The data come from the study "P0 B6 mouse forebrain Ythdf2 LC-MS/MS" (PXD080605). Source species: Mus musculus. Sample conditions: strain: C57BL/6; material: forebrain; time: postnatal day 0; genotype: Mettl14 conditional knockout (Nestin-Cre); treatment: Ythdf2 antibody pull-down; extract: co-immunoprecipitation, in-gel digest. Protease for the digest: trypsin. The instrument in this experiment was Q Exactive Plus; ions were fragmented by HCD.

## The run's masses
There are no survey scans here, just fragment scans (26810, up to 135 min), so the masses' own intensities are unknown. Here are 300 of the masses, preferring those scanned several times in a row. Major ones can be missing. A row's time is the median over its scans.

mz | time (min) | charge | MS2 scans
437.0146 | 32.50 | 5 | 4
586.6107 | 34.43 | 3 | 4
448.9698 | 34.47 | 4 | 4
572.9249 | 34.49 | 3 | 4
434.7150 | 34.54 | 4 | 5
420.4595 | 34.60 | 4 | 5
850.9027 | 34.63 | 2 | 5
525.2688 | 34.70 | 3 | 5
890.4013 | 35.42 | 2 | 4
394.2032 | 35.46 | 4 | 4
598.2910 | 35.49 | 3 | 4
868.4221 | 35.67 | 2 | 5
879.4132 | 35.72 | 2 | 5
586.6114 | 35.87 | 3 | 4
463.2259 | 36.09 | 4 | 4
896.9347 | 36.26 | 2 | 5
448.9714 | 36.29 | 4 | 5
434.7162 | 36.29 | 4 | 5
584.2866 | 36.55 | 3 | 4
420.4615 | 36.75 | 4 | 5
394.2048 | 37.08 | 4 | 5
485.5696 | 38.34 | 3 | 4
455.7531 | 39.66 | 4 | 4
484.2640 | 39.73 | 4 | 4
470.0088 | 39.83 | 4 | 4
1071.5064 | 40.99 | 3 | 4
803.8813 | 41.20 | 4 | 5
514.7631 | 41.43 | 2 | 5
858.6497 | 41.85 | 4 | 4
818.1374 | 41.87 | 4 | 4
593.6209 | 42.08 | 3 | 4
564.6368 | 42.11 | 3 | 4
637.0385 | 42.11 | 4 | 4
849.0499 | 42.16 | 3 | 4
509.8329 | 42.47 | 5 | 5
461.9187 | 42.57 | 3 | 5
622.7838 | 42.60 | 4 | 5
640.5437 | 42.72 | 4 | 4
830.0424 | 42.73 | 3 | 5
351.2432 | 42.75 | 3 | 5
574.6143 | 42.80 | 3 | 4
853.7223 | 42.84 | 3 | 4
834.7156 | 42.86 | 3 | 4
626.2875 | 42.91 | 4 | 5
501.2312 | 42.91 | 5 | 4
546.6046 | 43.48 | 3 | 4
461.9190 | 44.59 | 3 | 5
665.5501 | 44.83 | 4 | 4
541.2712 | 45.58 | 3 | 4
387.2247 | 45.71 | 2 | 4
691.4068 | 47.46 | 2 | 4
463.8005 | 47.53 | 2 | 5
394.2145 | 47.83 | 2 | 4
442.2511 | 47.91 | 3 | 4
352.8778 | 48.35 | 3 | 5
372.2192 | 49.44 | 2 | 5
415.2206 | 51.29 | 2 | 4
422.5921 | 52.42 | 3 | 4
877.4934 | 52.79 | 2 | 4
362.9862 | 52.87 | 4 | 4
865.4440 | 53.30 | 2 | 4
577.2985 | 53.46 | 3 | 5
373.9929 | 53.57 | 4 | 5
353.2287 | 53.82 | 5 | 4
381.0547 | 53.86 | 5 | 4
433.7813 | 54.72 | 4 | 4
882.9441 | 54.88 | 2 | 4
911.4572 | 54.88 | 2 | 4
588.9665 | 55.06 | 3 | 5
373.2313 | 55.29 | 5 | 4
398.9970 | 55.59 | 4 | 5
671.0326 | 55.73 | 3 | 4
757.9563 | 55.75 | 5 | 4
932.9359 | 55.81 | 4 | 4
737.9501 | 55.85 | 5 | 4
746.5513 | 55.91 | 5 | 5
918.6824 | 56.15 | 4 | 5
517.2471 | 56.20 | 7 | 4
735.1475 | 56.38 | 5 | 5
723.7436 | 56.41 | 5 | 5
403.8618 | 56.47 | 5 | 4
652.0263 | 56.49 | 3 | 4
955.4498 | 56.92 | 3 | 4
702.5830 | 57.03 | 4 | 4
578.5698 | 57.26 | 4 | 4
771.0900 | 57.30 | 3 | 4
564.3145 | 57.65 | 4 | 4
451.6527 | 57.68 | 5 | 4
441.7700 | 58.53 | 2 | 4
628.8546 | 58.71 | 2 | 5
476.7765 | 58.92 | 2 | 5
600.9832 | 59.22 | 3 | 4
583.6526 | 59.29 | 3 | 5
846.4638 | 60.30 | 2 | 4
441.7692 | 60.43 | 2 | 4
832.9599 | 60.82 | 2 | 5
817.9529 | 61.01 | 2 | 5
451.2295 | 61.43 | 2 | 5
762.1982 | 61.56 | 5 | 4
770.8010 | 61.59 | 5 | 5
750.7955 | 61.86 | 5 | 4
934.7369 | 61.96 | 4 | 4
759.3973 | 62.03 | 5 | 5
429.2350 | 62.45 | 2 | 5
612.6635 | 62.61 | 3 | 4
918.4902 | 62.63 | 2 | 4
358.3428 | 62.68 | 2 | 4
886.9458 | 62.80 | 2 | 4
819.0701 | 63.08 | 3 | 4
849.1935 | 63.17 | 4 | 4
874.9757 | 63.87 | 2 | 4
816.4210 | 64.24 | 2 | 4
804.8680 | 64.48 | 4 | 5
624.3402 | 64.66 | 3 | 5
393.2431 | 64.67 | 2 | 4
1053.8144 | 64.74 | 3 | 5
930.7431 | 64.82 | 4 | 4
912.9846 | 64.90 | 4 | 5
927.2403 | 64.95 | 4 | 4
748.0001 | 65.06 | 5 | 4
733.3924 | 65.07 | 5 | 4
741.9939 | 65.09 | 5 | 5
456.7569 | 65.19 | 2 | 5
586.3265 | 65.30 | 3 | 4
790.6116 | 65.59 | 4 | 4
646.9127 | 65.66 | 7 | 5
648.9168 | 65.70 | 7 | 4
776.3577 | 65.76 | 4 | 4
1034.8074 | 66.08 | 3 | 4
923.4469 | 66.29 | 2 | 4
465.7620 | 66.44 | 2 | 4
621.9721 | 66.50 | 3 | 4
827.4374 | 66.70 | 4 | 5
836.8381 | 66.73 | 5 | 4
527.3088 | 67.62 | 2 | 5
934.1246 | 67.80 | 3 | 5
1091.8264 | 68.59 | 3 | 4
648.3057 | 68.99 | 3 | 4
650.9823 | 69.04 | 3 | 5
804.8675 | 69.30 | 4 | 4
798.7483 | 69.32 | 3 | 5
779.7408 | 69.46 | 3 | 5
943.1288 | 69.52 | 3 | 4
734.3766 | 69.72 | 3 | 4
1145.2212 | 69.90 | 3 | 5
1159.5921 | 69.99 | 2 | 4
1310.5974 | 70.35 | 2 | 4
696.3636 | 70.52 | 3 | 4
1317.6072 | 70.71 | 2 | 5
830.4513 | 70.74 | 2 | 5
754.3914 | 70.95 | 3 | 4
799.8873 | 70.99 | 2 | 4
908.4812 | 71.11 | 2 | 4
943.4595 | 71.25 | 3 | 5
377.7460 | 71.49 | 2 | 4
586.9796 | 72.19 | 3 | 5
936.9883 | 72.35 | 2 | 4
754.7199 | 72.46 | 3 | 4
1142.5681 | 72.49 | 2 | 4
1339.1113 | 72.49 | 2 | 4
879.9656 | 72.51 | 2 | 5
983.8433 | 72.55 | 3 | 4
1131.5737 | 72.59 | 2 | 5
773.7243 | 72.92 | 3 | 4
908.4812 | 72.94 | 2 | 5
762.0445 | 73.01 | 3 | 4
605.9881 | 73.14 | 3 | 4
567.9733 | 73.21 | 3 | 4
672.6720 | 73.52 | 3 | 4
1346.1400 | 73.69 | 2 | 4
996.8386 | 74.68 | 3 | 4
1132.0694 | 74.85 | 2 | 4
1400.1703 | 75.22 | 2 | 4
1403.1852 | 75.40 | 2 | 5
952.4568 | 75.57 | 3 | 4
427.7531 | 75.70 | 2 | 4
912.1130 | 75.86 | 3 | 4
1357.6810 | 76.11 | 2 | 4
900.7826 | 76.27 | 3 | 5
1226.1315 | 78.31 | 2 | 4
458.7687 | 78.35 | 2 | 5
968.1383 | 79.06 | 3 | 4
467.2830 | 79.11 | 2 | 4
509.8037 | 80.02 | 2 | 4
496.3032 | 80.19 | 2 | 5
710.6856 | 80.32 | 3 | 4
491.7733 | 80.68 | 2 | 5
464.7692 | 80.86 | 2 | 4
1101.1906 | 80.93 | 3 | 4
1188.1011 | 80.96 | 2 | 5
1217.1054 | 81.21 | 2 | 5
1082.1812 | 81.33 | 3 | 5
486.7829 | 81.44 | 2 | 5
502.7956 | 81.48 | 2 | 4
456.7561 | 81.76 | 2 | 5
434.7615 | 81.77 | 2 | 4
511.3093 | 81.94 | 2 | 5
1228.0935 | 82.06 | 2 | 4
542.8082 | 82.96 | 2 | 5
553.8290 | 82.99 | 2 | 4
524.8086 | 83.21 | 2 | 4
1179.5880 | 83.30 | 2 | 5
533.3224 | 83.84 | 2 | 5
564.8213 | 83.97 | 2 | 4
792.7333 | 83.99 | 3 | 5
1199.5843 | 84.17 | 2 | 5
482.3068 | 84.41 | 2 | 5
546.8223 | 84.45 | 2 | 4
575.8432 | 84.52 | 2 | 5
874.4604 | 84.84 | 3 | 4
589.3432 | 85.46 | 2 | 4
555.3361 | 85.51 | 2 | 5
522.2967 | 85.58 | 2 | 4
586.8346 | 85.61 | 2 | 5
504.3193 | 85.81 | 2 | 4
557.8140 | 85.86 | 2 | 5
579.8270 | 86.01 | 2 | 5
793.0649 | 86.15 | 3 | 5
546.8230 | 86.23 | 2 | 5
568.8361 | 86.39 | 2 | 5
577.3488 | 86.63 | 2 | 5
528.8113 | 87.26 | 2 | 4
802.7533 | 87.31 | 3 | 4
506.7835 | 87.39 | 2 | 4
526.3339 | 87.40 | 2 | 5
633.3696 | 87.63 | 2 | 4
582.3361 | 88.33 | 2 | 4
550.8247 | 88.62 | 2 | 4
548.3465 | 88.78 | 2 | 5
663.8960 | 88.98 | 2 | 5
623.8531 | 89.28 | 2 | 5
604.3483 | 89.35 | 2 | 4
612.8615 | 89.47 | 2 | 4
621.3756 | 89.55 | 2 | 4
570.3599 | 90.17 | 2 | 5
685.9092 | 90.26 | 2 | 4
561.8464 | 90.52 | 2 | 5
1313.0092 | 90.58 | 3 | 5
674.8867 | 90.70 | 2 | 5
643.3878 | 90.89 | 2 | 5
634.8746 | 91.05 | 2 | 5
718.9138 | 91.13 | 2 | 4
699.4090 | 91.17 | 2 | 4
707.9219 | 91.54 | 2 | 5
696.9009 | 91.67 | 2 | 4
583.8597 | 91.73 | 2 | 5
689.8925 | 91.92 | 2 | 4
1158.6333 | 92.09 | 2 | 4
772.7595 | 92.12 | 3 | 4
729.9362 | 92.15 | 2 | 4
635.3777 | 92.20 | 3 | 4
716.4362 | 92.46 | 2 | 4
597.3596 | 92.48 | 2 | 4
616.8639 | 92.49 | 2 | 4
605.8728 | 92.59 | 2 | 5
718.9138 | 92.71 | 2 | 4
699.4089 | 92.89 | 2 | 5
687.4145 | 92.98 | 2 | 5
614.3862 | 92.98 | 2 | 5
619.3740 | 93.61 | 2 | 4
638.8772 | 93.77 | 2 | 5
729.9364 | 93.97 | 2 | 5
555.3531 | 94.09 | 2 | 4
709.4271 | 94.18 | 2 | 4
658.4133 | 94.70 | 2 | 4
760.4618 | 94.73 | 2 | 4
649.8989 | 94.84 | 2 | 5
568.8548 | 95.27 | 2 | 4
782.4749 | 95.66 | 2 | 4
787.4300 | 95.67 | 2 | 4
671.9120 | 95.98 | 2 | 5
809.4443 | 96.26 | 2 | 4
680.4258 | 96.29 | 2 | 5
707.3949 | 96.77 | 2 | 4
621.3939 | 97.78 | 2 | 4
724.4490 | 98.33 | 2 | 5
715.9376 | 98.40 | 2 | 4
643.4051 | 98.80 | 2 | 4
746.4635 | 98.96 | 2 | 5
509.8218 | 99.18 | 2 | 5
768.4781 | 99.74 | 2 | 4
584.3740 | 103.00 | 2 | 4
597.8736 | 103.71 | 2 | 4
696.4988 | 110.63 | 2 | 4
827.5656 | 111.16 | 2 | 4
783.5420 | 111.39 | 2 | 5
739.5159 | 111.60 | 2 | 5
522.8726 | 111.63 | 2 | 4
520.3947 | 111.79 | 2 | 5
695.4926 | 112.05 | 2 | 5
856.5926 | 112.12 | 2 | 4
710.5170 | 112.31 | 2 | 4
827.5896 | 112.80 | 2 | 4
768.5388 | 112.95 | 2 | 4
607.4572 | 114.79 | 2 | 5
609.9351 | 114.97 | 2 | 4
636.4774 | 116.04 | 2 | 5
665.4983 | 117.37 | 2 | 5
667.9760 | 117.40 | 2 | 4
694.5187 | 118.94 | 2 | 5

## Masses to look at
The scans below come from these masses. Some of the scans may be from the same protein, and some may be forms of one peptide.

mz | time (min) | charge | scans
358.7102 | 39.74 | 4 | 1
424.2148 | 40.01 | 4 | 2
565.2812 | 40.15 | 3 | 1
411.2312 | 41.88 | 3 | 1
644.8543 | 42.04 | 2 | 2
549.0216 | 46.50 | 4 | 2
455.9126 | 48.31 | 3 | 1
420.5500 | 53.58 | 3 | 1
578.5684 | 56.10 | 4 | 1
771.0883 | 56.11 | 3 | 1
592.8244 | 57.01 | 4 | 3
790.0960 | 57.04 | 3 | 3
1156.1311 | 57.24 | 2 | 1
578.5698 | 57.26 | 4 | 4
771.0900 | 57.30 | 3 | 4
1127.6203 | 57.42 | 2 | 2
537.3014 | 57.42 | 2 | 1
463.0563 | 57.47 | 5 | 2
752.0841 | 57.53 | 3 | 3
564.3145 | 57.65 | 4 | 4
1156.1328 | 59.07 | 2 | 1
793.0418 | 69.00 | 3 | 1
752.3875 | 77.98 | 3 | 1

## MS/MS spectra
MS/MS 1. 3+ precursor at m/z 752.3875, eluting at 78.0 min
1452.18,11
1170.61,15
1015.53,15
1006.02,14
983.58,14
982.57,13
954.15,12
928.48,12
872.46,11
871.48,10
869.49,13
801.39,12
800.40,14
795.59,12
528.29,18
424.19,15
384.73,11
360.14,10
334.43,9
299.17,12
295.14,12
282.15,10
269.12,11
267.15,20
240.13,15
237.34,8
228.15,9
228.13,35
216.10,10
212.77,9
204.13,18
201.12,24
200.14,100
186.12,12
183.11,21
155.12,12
Sequence: NLANTVTEEILEKSFSQFGK (confidence 90%)
Protein: Heterogeneous nuclear ribonucleoprotein Q (Syncrip, Q7TMK9)
Fragment ions: {"204.13": "y2", "240.13": "y4(2+)", "800.40": "y7", "928.48": "y8", "1170.61": "y10", "228.13": "b2", "299.17": "b3", "186.12": "y2-18", "1006.02": "y18-17(2+)", "282.15": "b3-17", "200.14": "a2", "183.11": "int(TV-18)", "201.12": "int(TV)", "216.10": "int(NT)", "360.14": "int(TEE)"}

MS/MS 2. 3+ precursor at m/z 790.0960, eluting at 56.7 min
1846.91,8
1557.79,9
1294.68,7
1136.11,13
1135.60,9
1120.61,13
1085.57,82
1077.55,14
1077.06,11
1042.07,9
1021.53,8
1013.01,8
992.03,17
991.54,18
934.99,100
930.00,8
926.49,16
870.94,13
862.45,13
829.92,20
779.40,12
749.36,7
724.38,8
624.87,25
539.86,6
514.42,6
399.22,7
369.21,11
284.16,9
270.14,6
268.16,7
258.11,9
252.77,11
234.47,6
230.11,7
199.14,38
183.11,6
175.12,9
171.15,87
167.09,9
Sequence: VVSTLPITHQDWLRGK[+114.0317]EFK (confidence 20%); or VVSTLPITHQDWLRGKEFK[+114.0317] (confidence 10%)
Fragment ions (top candidate): {"1557.79": "y11", "779.40": "y11(2+)", "829.92": "y12(2+)", "934.99": "y14(2+)", "1042.07": "y16(2+)", "1085.57": "y17(2+)", "199.14": "b2", "926.49": "y14-17(2+)", "1077.06": "y17-17(2+)", "268.16": "b3-18", "369.21": "b4-18", "171.15": "a2"}

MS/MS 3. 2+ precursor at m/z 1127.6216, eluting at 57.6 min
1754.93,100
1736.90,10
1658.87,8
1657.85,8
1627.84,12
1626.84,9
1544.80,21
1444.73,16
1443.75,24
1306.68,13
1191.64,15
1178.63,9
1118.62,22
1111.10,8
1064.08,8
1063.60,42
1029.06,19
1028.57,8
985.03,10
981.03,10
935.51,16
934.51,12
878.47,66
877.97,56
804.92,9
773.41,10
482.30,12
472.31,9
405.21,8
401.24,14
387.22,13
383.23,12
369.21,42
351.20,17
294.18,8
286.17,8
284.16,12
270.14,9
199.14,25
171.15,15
Sequence: VVSTLPITHQDWLRGKEFK (confidence 99%)
Fragment ions: {"294.18": "y2", "1063.60": "y8", "1178.63": "y9", "1306.68": "y10", "1443.75": "y11", "1544.80": "y12", "1754.93": "y14", "877.97": "y14(2+)", "934.51": "y15(2+)", "985.03": "y16(2+)", "199.14": "b2", "286.17": "b3", "387.22": "b4", "1191.64": "b11", "981.03": "b17(2+)", "405.21": "y3-18", "369.21": "b4-18", "482.30": "b5-18", "171.15": "a2", "1118.62": "precursor-18(2+)", "401.24": "int(VSTL)", "878.47": "y14(2+) M+1"}

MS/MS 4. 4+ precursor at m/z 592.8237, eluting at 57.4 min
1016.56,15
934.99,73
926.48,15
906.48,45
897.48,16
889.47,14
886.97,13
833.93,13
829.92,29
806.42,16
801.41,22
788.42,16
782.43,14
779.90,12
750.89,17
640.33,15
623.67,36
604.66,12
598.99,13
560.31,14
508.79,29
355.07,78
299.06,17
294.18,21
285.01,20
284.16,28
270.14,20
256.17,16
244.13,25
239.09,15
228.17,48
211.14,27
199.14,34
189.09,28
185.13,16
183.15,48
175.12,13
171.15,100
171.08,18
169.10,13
Sequence: VVSTLPITHQDWLRGK[+114.0317]EFK (confidence 35%)
Fragment ions: {"294.18": "y2", "829.92": "y12(2+)", "934.99": "y14(2+)", "623.67": "y14(3+)", "199.14": "b2", "926.48": "y14-17(2+)", "171.15": "a2"}

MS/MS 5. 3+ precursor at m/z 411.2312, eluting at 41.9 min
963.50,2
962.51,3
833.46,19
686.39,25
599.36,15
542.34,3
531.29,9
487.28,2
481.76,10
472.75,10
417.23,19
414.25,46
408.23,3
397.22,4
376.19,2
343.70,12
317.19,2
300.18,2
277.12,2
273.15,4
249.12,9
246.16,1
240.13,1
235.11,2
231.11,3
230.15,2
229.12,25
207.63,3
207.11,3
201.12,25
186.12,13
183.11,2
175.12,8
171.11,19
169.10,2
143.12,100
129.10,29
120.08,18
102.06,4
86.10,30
Sequence: GIVEFSGKPAAR (confidence 99%)
Protein: Non-POU domain-containing octamer-binding protein (Nono, Q99K48)
Fragment ions: {"175.12": "y1", "246.16": "y2", "317.19": "y3", "414.25": "y4", "207.63": "y4(2+)", "542.34": "y5", "599.36": "y6", "300.18": "y6(2+)", "686.39": "y7", "343.70": "y7(2+)", "833.46": "y8", "417.23": "y8(2+)", "962.51": "y9", "481.76": "y9(2+)", "531.29": "y10(2+)", "171.11": "b2", "397.22": "y4-17", "408.23": "y8-18(2+)", "472.75": "y9-18(2+)", "143.12": "a2", "169.10": "int(PA)", "186.12": "int(GK)", "201.12": "int(VE-28)", "207.11": "int(FS-28)", "229.12": "int(VE)", "235.11": "int(FS)", "240.13": "int(PAA)", "249.12": "int(EF-28)", "273.15": "int(SGK)", "277.12": "int(EF)", "376.19": "int(VEF)", "86.10": "immonium L/I", "102.06": "immonium E", "120.08": "immonium F"}

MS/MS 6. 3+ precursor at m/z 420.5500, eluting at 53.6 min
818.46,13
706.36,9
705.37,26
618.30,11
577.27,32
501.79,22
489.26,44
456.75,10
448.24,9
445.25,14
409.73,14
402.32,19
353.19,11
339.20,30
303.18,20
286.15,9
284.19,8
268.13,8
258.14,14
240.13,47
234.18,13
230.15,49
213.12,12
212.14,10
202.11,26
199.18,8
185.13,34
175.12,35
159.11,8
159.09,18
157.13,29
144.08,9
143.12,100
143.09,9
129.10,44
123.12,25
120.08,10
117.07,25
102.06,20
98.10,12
Sequence: [+57.0215]-LSVPTSEWQR (confidence 70%)
Fragment ions: {"175.12": "y1", "303.18": "y2", "489.26": "y3", "618.30": "y4", "258.14": "b2", "286.15": "y2-17", "240.13": "b2-18", "339.20": "b3-18", "143.12": "a1", "230.15": "a2", "102.06": "immonium E", "159.09": "immonium W"}

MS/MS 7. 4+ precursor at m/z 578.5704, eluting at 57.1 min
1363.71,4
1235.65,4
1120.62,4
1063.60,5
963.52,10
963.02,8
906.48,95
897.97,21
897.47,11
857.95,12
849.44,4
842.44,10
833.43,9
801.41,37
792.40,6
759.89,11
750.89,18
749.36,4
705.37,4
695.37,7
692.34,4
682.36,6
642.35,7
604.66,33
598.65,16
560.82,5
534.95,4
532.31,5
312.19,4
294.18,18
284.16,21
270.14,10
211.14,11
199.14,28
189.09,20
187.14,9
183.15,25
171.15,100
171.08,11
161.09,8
Sequence: VVSTLPITHQD[+57.0215]WLRGKEFK (confidence 40%); or VVSTLPITHQDWLRGKE[+57.0215]FK (confidence 20%); or VVSTLPITHQDWLRGK[+57.0215]EFK (confidence 10%)
Fragment ions (top candidate): {"294.18": "y2", "1063.60": "y8", "532.31": "y8(2+)", "1235.65": "y9", "1363.71": "y10", "682.36": "y10(2+)", "750.89": "y11(2+)", "801.41": "y12(2+)", "857.95": "y13(2+)", "906.48": "y14(2+)", "604.66": "y14(3+)", "963.02": "y15(2+)", "642.35": "y15(3+)", "199.14": "b2", "792.40": "y12-18(2+)", "849.44": "y13-17(2+)", "897.47": "y14-18(2+)", "897.97": "y14-17(2+)", "171.15": "a2", "161.09": "int(ST-28)", "171.08": "int(ST-18)", "183.15": "int(LP-28)", "189.09": "int(ST)", "211.14": "int(LP)", "312.19": "int(TLP)", "749.36": "int(PITHQD[+57.0215])"}

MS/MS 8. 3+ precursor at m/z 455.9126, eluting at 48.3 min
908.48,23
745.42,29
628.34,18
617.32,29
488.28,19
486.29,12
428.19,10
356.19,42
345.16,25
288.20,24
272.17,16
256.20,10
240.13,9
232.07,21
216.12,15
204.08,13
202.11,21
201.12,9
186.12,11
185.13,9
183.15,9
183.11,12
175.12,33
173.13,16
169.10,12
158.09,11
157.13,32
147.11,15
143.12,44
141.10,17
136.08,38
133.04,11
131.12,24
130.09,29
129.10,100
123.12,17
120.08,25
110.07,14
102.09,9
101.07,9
Sequence: LC[+57.0215]ALYKEAELR (confidence 98%)
Protein: Mex3 RNA binding family member A (Mex3a, G3UYU0)
Fragment ions: {"175.12": "y1", "288.20": "y2", "488.28": "y4", "617.32": "y5", "745.42": "y6", "908.48": "y7", "345.16": "b3", "158.09": "y1-17", "133.04": "immonium C(cam)", "136.08": "immonium Y"}

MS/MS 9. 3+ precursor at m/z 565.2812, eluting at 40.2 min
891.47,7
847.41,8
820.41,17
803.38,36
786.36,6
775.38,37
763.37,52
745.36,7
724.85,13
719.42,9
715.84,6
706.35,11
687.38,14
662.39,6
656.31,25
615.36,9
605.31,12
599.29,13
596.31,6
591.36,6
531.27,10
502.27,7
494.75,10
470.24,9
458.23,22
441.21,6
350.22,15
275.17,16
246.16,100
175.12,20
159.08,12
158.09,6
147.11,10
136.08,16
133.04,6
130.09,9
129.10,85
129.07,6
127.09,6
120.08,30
Sequence: [+57.0215]-RQQEGFKGTFPDAR (confidence 35%)
Protein: Non-POU domain-containing octamer-binding protein (Nono, Q99K48), if the peptide is right
Fragment ions: {"175.12": "y1", "246.16": "y2", "458.23": "y4", "605.31": "y5", "706.35": "y6", "763.37": "y7", "891.47": "y8", "470.24": "b3", "599.29": "b4", "656.31": "b5", "803.38": "b6", "494.75": "b8(2+)", "724.85": "b12(2+)", "158.09": "y1-17", "441.21": "y4-17", "745.36": "y7-18", "786.36": "b6-17", "715.84": "b12-18(2+)", "775.38": "a6", "159.08": "int(GT)", "120.08": "immonium F"}

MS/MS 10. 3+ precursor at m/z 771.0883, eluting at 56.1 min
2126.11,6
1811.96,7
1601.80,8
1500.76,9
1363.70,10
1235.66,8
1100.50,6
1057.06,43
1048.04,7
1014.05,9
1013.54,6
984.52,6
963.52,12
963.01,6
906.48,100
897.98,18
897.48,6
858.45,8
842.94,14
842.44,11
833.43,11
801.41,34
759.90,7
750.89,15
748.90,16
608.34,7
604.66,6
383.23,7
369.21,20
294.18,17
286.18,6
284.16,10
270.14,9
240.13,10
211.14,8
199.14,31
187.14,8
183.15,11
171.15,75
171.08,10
Sequence: VVSTLPITHQD[+57.0215]WLRGKEFK (confidence 45%); or VVSTLPITHQDWLRGKE[+57.0215]FK (confidence 20%); or VVSTLPITHQDWLRGK[+57.0215]EFK (confidence 5%)
Fragment ions (top candidate): {"294.18": "y2", "608.34": "y5", "1235.66": "y9", "1363.70": "y10", "1500.76": "y11", "750.89": "y11(2+)", "1601.80": "y12", "801.41": "y12(2+)", "1811.96": "y14", "906.48": "y14(2+)", "963.01": "y15(2+)", "1013.54": "y16(2+)", "1057.06": "y17(2+)", "199.14": "b2", "286.18": "b3", "897.48": "y14-18(2+)", "897.98": "y14-17(2+)", "1048.04": "y17-18(2+)", "369.21": "b4-18", "171.15": "a2", "183.15": "int(LP-28)", "211.14": "int(LP)", "963.52": "y15(2+) M+1"}

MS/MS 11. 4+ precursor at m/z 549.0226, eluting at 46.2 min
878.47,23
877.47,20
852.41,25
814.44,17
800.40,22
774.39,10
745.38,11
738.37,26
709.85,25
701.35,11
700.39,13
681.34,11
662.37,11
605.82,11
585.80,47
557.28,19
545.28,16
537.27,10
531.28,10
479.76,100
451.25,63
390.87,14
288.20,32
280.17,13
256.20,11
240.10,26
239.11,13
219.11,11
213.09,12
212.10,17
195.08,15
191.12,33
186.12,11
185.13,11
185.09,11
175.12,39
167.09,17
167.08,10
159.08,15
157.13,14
Sequence: QQEGFKGTFPDARE[+57.0215]QEIR (confidence 15%); or QQEGFKGTFPDAREQE[+57.0215]IR (confidence 10%); or QQEGFKGTFPD[+57.0215]AREQEIR (confidence 10%)
Protein: Non-POU domain-containing octamer-binding protein (Nono, Q99K48), if the peptide is right
Fragment ions (top candidate): {"175.12": "y1", "288.20": "y2", "479.76": "y7(2+)", "537.27": "y8(2+)", "585.80": "y9(2+)", "390.87": "y9(3+)", "709.85": "y11(2+)", "738.37": "y12(2+)", "701.35": "y11-17(2+)", "239.11": "b2-18", "240.10": "b2-17", "159.08": "int(GT)", "185.09": "int(PD-28)", "186.12": "int(KG)", "213.09": "int(PD)"}

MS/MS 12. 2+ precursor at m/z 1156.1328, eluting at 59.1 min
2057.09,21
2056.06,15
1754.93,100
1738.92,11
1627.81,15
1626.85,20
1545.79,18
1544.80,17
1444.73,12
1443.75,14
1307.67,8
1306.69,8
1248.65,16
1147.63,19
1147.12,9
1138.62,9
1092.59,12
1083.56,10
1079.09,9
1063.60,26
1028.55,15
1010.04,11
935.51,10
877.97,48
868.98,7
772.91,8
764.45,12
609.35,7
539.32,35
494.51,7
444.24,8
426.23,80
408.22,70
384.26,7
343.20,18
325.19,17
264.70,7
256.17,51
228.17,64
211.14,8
Relative to scan 3, this peptide measures about 57.02 Da heavier. Shared peaks include scan 3's y8, y10, y11, y12, y14 and y14(2+). Moved by the same mass: that scan's b2 to 256.17, b3 to 343.20, b4 to 444.24, b11 to 1248.65.
Sequence: [+57.0215]-VVSTLPITHQDWLRGKEFK (confidence 70%)
Fragment ions: {"764.45": "y6", "1063.60": "y8", "1306.69": "y10", "1443.75": "y11", "1544.80": "y12", "772.91": "y12(2+)", "1754.93": "y14", "877.97": "y14(2+)", "1028.55": "y17(2+)", "256.17": "b2", "343.20": "b3", "444.24": "b4", "1248.65": "b11", "325.19": "b3-18", "426.23": "b4-18", "539.32": "b5-18", "228.17": "a2", "1147.12": "precursor-18(2+)", "1147.63": "precursor-17(2+)", "211.14": "int(LP)", "1545.79": "y12 M+1"}

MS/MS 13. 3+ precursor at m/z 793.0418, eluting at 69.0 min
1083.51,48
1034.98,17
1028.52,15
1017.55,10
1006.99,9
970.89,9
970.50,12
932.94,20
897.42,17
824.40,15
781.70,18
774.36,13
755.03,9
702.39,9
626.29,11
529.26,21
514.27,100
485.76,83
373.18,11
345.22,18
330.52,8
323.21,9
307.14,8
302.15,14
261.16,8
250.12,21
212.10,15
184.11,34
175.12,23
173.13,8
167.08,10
Sequence: not identified

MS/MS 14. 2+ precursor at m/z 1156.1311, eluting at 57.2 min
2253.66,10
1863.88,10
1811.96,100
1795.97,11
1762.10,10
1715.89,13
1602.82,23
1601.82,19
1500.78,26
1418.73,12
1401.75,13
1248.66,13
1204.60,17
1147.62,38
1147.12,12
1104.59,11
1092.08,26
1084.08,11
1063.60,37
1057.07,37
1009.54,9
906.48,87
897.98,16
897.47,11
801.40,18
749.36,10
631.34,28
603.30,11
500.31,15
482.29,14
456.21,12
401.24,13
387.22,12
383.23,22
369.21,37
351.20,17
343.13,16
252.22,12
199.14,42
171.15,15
Sequence: VVSTLPITH[+57.0215]QDWLRGKEFK (confidence 25%); or VVSTLPITHQD[+57.0215]WLRGKEFK (confidence 15%)
Fragment ions (top candidate): {"1063.60": "y8", "1500.78": "y11", "1601.82": "y12", "801.40": "y12(2+)", "1811.96": "y14", "906.48": "y14(2+)", "1057.07": "y17(2+)", "199.14": "b2", "387.22": "b4", "500.31": "b5", "1248.66": "b11", "1009.54": "b17(2+)", "897.47": "y14-18(2+)", "897.98": "y14-17(2+)", "369.21": "b4-18", "482.29": "b5-18", "171.15": "a2", "1147.12": "precursor-18(2+)", "1147.62": "precursor-17(2+)", "401.24": "int(VSTL)", "1602.82": "y12 M+1"}

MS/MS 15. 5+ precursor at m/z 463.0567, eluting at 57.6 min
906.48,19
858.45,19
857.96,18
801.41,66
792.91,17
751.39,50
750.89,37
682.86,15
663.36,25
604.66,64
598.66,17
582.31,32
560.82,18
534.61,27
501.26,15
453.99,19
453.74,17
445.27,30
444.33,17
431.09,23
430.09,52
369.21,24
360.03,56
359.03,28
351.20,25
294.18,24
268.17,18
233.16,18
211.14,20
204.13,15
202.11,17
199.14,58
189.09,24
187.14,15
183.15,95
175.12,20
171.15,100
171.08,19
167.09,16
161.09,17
Sequence: VVSTLPITHQDWLRGKE[+57.0215]FK (confidence 20%); or VVSTLPITHQDWLRGK[+57.0215]EFK (confidence 10%); or VVSTLPITHQDWLRGKEFK[+57.0215] (confidence 5%)
Fragment ions (top candidate): {"294.18": "y2", "560.82": "y8(2+)", "750.89": "y11(2+)", "801.41": "y12(2+)", "534.61": "y12(3+)", "857.96": "y13(2+)", "906.48": "y14(2+)", "604.66": "y14(3+)", "199.14": "b2", "268.17": "b3-18", "369.21": "b4-18", "171.15": "a2", "161.09": "int(ST-28)", "171.08": "int(ST-18)", "183.15": "int(LP-28)", "189.09": "int(ST)", "211.14": "int(LP)", "751.39": "y11(2+) M+1"}

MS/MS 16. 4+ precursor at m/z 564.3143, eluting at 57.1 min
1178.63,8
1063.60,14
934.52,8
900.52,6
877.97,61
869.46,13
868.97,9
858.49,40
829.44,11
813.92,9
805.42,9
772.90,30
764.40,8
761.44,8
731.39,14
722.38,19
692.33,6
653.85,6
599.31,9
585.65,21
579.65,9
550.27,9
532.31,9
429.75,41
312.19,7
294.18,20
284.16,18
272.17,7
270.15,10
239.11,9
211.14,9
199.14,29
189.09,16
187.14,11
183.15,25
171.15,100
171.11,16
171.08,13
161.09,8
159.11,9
The same neutral mass as scan 3, at another charge and at about the same time. Shared peaks include that scan's b2, y2, y8, y9, y14(2+) and y15(2+).
Sequence: VVSTLPITHQDWLRGKEFK (confidence 99%)
Fragment ions: {"294.18": "y2", "1063.60": "y8", "532.31": "y8(2+)", "1178.63": "y9", "653.85": "y10(2+)", "722.38": "y11(2+)", "772.90": "y12(2+)", "829.44": "y13(2+)", "877.97": "y14(2+)", "585.65": "y14(3+)", "934.52": "y15(2+)", "199.14": "b2", "868.97": "y14-18(2+)", "869.46": "y14-17(2+)", "171.15": "a2", "161.09": "int(ST-28)", "171.08": "int(ST-18)", "183.15": "int(LP-28)", "189.09": "int(ST)", "211.14": "int(LP)", "239.11": "int(TH)", "312.19": "int(TLP)", "692.33": "int(PITHQD)"}

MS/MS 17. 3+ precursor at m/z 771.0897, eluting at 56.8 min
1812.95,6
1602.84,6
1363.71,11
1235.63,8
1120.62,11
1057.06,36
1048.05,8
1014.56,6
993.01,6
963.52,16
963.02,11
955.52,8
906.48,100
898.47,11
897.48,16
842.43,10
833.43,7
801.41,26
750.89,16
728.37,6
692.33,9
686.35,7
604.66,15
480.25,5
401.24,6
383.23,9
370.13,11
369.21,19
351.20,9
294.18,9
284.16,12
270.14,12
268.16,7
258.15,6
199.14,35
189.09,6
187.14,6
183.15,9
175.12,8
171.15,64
Against scan 3, this peptide measures about 57.02 Da heavier. Shared peaks include scan 3's b2 and y2. Moved by the same mass, divided by the ion's charge: scan 3's y8 to 1120.62, y10 to 1363.71, y14(2+) to 906.48, y15(2+) to 963.02.
Sequence: VVSTLPITHQDWLRGKE[+57.0215]FK (confidence 65%)
Fragment ions: {"294.18": "y2", "480.25": "y3", "1120.62": "y8", "1363.71": "y10", "750.89": "y11(2+)", "801.41": "y12(2+)", "906.48": "y14(2+)", "963.02": "y15(2+)", "1057.06": "y17(2+)", "199.14": "b2", "897.48": "y14-18(2+)", "1048.05": "y17-18(2+)", "268.16": "b3-18", "369.21": "b4-18", "171.15": "a2", "189.09": "int(ST)", "401.24": "int(VSTL)", "692.33": "int(PITHQD)", "963.52": "y15(2+) M+1"}

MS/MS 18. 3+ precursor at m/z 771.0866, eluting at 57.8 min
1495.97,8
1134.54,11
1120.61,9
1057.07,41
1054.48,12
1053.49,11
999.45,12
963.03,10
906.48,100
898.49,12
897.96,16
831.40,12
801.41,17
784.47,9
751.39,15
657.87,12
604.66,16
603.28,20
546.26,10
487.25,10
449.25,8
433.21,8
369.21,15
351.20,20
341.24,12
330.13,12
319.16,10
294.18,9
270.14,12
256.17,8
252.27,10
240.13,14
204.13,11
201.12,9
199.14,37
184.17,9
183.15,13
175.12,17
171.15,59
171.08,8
Sequence: VVSTLPITHQDWLRGKEFK[+57.0215] (confidence 20%); or VVSTLPITHQDWLRGKE[+57.0215]FK (confidence 10%)
Fragment ions (top candidate): {"204.13": "y1", "351.20": "y2", "801.41": "y12(2+)", "906.48": "y14(2+)", "963.03": "y15(2+)", "1057.07": "y17(2+)", "199.14": "b2", "897.96": "y14-17(2+)", "369.21": "b4-18", "171.15": "a2", "449.25": "int(PITH)"}

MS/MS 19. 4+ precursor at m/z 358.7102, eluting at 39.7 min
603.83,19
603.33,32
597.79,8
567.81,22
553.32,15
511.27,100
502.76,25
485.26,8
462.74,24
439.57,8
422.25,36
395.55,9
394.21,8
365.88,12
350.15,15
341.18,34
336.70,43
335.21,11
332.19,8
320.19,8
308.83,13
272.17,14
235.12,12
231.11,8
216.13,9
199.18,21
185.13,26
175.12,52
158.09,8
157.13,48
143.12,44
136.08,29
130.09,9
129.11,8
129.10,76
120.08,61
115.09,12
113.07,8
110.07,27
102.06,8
Sequence: IIALPHDNRQVR (confidence 99%)
Protein: WD repeat-containing protein 37 (Wdr37, Q8CBE3)
Fragment ions: {"175.12": "y1", "336.70": "y5(2+)", "394.21": "y6(2+)", "462.74": "y7(2+)", "308.83": "y7(3+)", "511.27": "y8(2+)", "341.18": "y8(3+)", "567.81": "y9(2+)", "603.33": "y10(2+)", "158.09": "y1-17", "502.76": "y8-17(2+)", "199.18": "a2", "157.13": "int(IA-28)", "185.13": "int(IA)", "235.12": "int(PH)", "350.15": "int(PHD)", "110.07": "immonium H"}

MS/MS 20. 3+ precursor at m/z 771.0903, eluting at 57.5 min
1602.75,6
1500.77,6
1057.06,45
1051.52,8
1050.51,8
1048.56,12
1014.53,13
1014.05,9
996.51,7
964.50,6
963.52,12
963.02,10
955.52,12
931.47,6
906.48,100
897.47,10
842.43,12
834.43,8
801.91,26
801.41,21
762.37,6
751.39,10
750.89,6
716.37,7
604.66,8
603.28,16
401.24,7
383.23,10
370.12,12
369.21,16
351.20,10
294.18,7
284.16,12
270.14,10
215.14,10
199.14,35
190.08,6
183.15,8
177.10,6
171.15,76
Sequence: VVSTLPITH[+57.0215]QDWLRGKEFK (confidence 15%); or VVSTLPITHQDWLRGKE[+57.0215]FK (confidence 10%); or VVSTLPITHQD[+57.0215]WLRGKEFK (confidence 5%)
Fragment ions (top candidate): {"294.18": "y2", "1500.77": "y11", "750.89": "y11(2+)", "801.41": "y12(2+)", "906.48": "y14(2+)", "963.02": "y15(2+)", "1057.06": "y17(2+)", "199.14": "b2", "897.47": "y14-18(2+)", "1048.56": "y17-17(2+)", "369.21": "b4-18", "171.15": "a2", "215.14": "int(TL)", "401.24": "int(VSTL)", "751.39": "y11(2+) M+1", "801.91": "y12(2+) M+1", "963.52": "y15(2+) M+1"}

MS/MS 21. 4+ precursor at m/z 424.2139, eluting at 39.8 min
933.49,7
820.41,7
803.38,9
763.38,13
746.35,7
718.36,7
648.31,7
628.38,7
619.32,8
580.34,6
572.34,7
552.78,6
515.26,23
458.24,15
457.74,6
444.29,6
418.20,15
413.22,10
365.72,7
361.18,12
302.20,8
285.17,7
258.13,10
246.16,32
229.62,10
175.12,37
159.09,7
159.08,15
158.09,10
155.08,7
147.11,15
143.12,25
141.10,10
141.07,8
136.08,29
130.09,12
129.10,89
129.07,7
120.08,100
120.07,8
Sequence: RQQEGFKGTFPD[+57.0215]AR (confidence 55%); or RQQE[+57.0215]GFKGTFPDAR (confidence 10%)
Protein: Non-POU domain-containing octamer-binding protein (Nono, Q99K48), if the peptide is right
Fragment ions (top candidate): {"175.12": "y1", "246.16": "y2", "418.20": "y3", "515.26": "y4", "258.13": "y4(2+)", "763.38": "y6", "820.41": "y7", "285.17": "b2", "413.22": "b3", "746.35": "b6", "158.09": "y1-17", "457.74": "b8-17(2+)", "718.36": "a6", "141.07": "int(GT-18)", "159.08": "int(GT)", "120.08": "immonium F"}

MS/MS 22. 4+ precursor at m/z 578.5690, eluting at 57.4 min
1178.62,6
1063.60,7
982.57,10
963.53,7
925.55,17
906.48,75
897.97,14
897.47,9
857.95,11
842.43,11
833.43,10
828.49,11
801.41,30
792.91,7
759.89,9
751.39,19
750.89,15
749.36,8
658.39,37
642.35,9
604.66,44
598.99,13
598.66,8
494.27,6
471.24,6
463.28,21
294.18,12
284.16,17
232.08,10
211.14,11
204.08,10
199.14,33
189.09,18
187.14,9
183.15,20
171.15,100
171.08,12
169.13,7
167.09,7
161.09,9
Compared with scan 3, the neutral mass is about 57.02 Da heavier. Shared peaks include that scan's b2, y2, y8 and y9. Shifted by that mass, divided by the ion's charge: that scan's y14(2+) to 906.48.
Sequence: VVSTLPITH[+57.0215]QDWLRGKEFK (confidence 60%); or VVSTLPITHQD[+57.0215]WLRGKEFK (confidence 10%)
Fragment ions (top candidate): {"294.18": "y2", "1063.60": "y8", "1178.62": "y9", "750.89": "y11(2+)", "801.41": "y12(2+)", "857.95": "y13(2+)", "906.48": "y14(2+)", "604.66": "y14(3+)", "642.35": "y15(3+)", "199.14": "b2", "897.47": "y14-18(2+)", "897.97": "y14-17(2+)", "171.15": "a2", "161.09": "int(ST-28)", "171.08": "int(ST-18)", "183.15": "int(LP-28)", "189.09": "int(ST)", "211.14": "int(LP)", "749.36": "int(PITH[+57.0215]QD)", "751.39": "y11(2+) M+1"}

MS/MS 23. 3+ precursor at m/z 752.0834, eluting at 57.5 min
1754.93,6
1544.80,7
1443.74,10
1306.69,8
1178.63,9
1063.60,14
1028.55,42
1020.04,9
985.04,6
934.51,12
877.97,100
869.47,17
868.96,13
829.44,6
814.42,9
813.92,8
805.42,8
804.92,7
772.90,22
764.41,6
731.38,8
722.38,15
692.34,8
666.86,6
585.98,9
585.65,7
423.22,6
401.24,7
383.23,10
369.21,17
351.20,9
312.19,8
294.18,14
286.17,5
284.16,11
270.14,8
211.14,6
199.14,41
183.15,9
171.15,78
The same neutral mass as scan 3, at another charge and at about the same time. Recurring here: that scan's y9, y10, y11, y12, y14, y14(2+), y15(2+) and y16(2+).
Sequence: VVSTLPITHQDWLRGKEFK (confidence 99%)
Fragment ions: {"294.18": "y2", "423.22": "y3", "1063.60": "y8", "1178.63": "y9", "1306.69": "y10", "1443.74": "y11", "722.38": "y11(2+)", "1544.80": "y12", "772.90": "y12(2+)", "829.44": "y13(2+)", "1754.93": "y14", "877.97": "y14(2+)", "934.51": "y15(2+)", "985.04": "y16(2+)", "1028.55": "y17(2+)", "199.14": "b2", "286.17": "b3", "868.96": "y14-18(2+)", "1020.04": "y17-17(2+)", "369.21": "b4-18", "171.15": "a2", "183.15": "int(LP-28)", "211.14": "int(LP)", "312.19": "int(TLP)", "401.24": "int(VSTL)", "692.34": "int(PITHQD)", "869.47": "y14-18(2+) M+1"}

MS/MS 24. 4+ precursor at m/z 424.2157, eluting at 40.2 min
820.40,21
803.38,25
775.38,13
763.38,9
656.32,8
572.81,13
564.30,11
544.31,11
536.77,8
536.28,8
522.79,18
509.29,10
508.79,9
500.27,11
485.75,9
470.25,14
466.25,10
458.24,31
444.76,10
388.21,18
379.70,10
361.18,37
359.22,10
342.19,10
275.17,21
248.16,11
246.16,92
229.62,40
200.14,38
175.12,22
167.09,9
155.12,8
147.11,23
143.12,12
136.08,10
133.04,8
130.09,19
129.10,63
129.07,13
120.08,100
Sequence: [+57.0215]-RQQEGFKGTFPDAR (confidence 70%)
Protein: Non-POU domain-containing octamer-binding protein (Nono, Q99K48), if the peptide is right
Fragment ions: {"175.12": "y1", "246.16": "y2", "361.18": "y3", "458.24": "y4", "229.62": "y4(2+)", "763.38": "y7", "342.19": "b2", "470.25": "b3", "656.32": "b5", "803.38": "b6", "485.75": "b8-18(2+)", "775.38": "a6", "120.08": "immonium F"}

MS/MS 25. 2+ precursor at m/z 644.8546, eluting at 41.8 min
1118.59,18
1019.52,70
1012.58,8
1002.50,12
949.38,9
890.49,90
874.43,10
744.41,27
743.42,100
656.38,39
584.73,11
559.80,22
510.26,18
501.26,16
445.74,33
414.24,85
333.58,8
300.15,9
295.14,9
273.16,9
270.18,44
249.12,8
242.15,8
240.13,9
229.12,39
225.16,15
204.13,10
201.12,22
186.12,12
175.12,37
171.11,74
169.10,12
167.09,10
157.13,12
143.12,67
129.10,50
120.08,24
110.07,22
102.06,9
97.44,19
Compared with scan 5, the neutral mass is about 57.02 Da heavier. Shared peaks include that scan's b2, y1 and y4. Shifted by that mass, divided by the ion's charge: scan 5's y6 to 656.38, y7 to 743.42, y8 to 890.49, y8(2+) to 445.74, y9 to 1019.52.
Sequence: GIVEFSGK[+57.0215]PAAR (confidence 75%)
Protein: Non-POU domain-containing octamer-binding protein (Nono, Q99K48), if the peptide is right
Fragment ions: {"175.12": "y1", "414.24": "y4", "656.38": "y6", "743.42": "y7", "890.49": "y8", "445.74": "y8(2+)", "1019.52": "y9", "510.26": "y9(2+)", "1118.59": "y10", "559.80": "y10(2+)", "171.11": "b2", "270.18": "b3", "1002.50": "y9-17", "501.26": "y9-18(2+)", "143.12": "a2", "169.10": "int(PA)", "201.12": "int(VE-28)", "229.12": "int(VE)", "240.13": "int(PAA)", "102.06": "immonium E", "120.08": "immonium F"}

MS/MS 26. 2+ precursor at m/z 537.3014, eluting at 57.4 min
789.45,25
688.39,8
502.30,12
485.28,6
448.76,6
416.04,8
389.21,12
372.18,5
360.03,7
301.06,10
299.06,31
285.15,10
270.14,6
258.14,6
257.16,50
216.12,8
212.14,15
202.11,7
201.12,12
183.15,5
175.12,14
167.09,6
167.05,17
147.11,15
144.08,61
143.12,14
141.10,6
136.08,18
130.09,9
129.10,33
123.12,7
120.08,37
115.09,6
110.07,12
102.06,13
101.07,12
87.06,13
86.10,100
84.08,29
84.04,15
Sequence: [+57.0215]-LNLSSNQLK (confidence 55%); or TVGSNIQVQK (confidence 15%)
Protein: Leucine-rich repeat-containing protein 40 (Lrrc40, Q9CRC8), if the peptide is right
Fragment ions (top candidate): {"147.11": "y1", "502.30": "y4", "789.45": "y7", "285.15": "b2", "485.28": "b4", "129.10": "y1-18", "130.09": "y1-17", "143.12": "a1", "257.16": "a2", "84.04": "immonium Q-17", "84.08": "immonium K-17", "86.10": "immonium L/I", "87.06": "immonium N", "101.07": "immonium Q"}

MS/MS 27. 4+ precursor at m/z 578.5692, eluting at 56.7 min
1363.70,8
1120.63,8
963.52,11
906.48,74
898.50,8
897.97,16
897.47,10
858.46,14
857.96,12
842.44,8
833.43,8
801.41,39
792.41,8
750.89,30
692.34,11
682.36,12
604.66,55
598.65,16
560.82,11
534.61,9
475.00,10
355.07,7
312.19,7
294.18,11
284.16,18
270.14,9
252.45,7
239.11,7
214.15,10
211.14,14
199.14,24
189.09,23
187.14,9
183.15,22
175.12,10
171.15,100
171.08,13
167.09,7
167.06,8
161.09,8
Compared with scan 3, this peptide measures about 57.02 Da heavier. The peaks in common include scan 3's b2 and y2. Shifted by that mass, divided by the ion's charge: that scan's y8 to 1120.63, y14(2+) to 906.48.
Sequence: VVSTLPITHQDWLRGKE[+57.0215]FK (confidence 50%); or VVSTLPITHQDWLRGK[+57.0215]EFK (confidence 20%)
Fragment ions (top candidate): {"294.18": "y2", "312.19": "y7(3+)", "1120.63": "y8", "560.82": "y8(2+)", "682.36": "y10(2+)", "750.89": "y11(2+)", "801.41": "y12(2+)", "534.61": "y12(3+)", "906.48": "y14(2+)", "604.66": "y14(3+)", "199.14": "b2", "792.41": "y12-18(2+)", "897.47": "y14-18(2+)", "897.97": "y14-17(2+)", "171.15": "a2", "161.09": "int(ST-28)", "171.08": "int(ST-18)", "183.15": "int(LP-28)", "189.09": "int(ST)", "211.14": "int(LP)", "239.11": "int(TH)", "692.34": "int(PITHQD)"}

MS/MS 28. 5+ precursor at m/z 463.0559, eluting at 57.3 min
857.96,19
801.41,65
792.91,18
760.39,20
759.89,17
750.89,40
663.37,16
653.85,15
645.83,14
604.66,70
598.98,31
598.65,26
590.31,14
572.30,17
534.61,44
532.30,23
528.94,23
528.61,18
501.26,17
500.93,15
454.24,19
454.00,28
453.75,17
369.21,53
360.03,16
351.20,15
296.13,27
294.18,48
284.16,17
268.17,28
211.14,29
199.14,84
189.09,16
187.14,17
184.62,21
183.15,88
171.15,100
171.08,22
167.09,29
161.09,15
Sequence: VVSTLPITH[+57.0215]QDWLRGKEFK (confidence 35%)
Fragment ions: {"294.18": "y2", "532.30": "y8(2+)", "653.85": "y10(2+)", "750.89": "y11(2+)", "500.93": "y11(3+)", "801.41": "y12(2+)", "534.61": "y12(3+)", "857.96": "y13(2+)", "572.30": "y13(3+)", "604.66": "y14(3+)", "199.14": "b2", "268.17": "b3-18", "369.21": "b4-18", "171.15": "a2", "161.09": "int(ST-28)", "171.08": "int(ST-18)", "183.15": "int(LP-28)", "189.09": "int(ST)", "211.14": "int(LP)", "296.13": "int(TH[+57.0215])", "501.26": "y11(3+) M+1"}

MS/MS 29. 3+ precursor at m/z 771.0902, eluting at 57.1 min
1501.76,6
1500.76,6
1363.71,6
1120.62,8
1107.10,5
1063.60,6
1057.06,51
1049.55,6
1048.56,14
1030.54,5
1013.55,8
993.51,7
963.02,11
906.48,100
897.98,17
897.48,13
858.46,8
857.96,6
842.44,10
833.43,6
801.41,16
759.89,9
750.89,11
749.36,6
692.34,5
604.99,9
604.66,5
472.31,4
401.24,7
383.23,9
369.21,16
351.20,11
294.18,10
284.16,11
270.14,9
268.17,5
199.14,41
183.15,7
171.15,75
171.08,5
Sequence: VVSTLPITHQDWLRGKE[+57.0215]FK (confidence 30%); or VVSTLPITHQD[+57.0215]WLRGKEFK (confidence 25%); or VVSTLPITHQDWLRGK[+57.0215]EFK (confidence 10%)
Fragment ions (top candidate): {"294.18": "y2", "1120.62": "y8", "1363.71": "y10", "1500.76": "y11", "750.89": "y11(2+)", "801.41": "y12(2+)", "857.96": "y13(2+)", "906.48": "y14(2+)", "963.02": "y15(2+)", "1013.55": "y16(2+)", "1057.06": "y17(2+)", "199.14": "b2", "897.48": "y14-18(2+)", "897.98": "y14-17(2+)", "268.17": "b3-18", "369.21": "b4-18", "171.15": "a2", "401.24": "int(VSTL)", "692.34": "int(PITHQD)", "858.46": "y13(2+) M+1", "1501.76": "y11 M+1"}

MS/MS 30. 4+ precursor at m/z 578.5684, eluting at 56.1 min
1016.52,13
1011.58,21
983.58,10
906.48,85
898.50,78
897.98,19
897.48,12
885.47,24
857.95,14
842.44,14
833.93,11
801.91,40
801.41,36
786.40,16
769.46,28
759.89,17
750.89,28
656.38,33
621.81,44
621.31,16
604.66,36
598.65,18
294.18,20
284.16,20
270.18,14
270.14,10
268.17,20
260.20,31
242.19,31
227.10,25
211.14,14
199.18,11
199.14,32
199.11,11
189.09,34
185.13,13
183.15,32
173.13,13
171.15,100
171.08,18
Sequence: VVSTLPITH[+57.0215]QDWLRGKEFK (confidence 15%); or VVSTLPITHQDWLRGKE[+57.0215]FK (confidence 10%); or VVSTLPITHQD[+57.0215]WLRGKEFK (confidence 5%)
Fragment ions (top candidate): {"294.18": "y2", "750.89": "y11(2+)", "801.41": "y12(2+)", "857.95": "y13(2+)", "906.48": "y14(2+)", "604.66": "y14(3+)", "199.14": "b2", "897.48": "y14-18(2+)", "268.17": "b3-18", "171.15": "a2", "801.91": "y12(2+) M+1", "897.98": "y14-18(2+) M+1"}

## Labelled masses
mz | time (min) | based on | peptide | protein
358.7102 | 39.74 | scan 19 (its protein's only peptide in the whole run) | IIALPHDNRQVR | Wdr37 (rests on one peptide)
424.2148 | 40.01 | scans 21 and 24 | [+57.0215]-RQQEGFKGTFPDAR (uncertain) | Nono, if the peptide is right
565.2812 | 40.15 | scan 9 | [+57.0215]-RQQEGFKGTFPDAR (only a guess) | Nono, if the peptide is right
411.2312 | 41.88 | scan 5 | GIVEFSGKPAAR | Nono
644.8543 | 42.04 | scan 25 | GIVEFSGK[+57.0215]PAAR (uncertain) | Nono, if the peptide is right
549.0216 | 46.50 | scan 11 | QQEGFKGTFPDARE[+57.0215]QEIR (only a guess) | Nono, if the peptide is right
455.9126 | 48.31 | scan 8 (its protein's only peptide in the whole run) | LC[+57.0215]ALYKEAELR | Mex3a (rests on one peptide)
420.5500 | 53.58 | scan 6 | [+57.0215]-LSVPTSEWQR (uncertain) | -
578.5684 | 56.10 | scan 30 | VVSTLPITH[+57.0215]QDWLRGKEFK (only a guess) | -
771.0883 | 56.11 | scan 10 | VVSTLPITHQD[+57.0215]WLRGKEFK (only a guess) | -
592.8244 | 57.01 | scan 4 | VVSTLPITHQDWLRGK[+114.0317]EFK (only a guess) | -
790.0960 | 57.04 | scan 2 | VVSTLPITHQDWLRGK[+114.0317]EFK (only a guess) | -
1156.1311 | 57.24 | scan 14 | VVSTLPITH[+57.0215]QDWLRGKEFK (only a guess) | -
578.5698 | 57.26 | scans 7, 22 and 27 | VVSTLPITH[+57.0215]QDWLRGKEFK (uncertain) | -
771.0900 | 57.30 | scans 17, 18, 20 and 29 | VVSTLPITHQDWLRGKE[+57.0215]FK (uncertain) | -
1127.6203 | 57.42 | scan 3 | VVSTLPITHQDWLRGKEFK | -
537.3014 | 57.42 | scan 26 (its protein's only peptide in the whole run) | [+57.0215]-LNLSSNQLK (uncertain) | Lrrc40, if the peptide is right (rests on one peptide)
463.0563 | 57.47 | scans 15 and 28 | VVSTLPITH[+57.0215]QDWLRGKEFK (only a guess) | -
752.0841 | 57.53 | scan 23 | VVSTLPITHQDWLRGKEFK | -
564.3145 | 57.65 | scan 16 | VVSTLPITHQDWLRGKEFK | -
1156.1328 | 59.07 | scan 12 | [+57.0215]-VVSTLPITHQDWLRGKEFK (uncertain) | -
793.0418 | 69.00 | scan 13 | unassigned | -
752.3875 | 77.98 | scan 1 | NLANTVTEEILEKSFSQFGK | Syncrip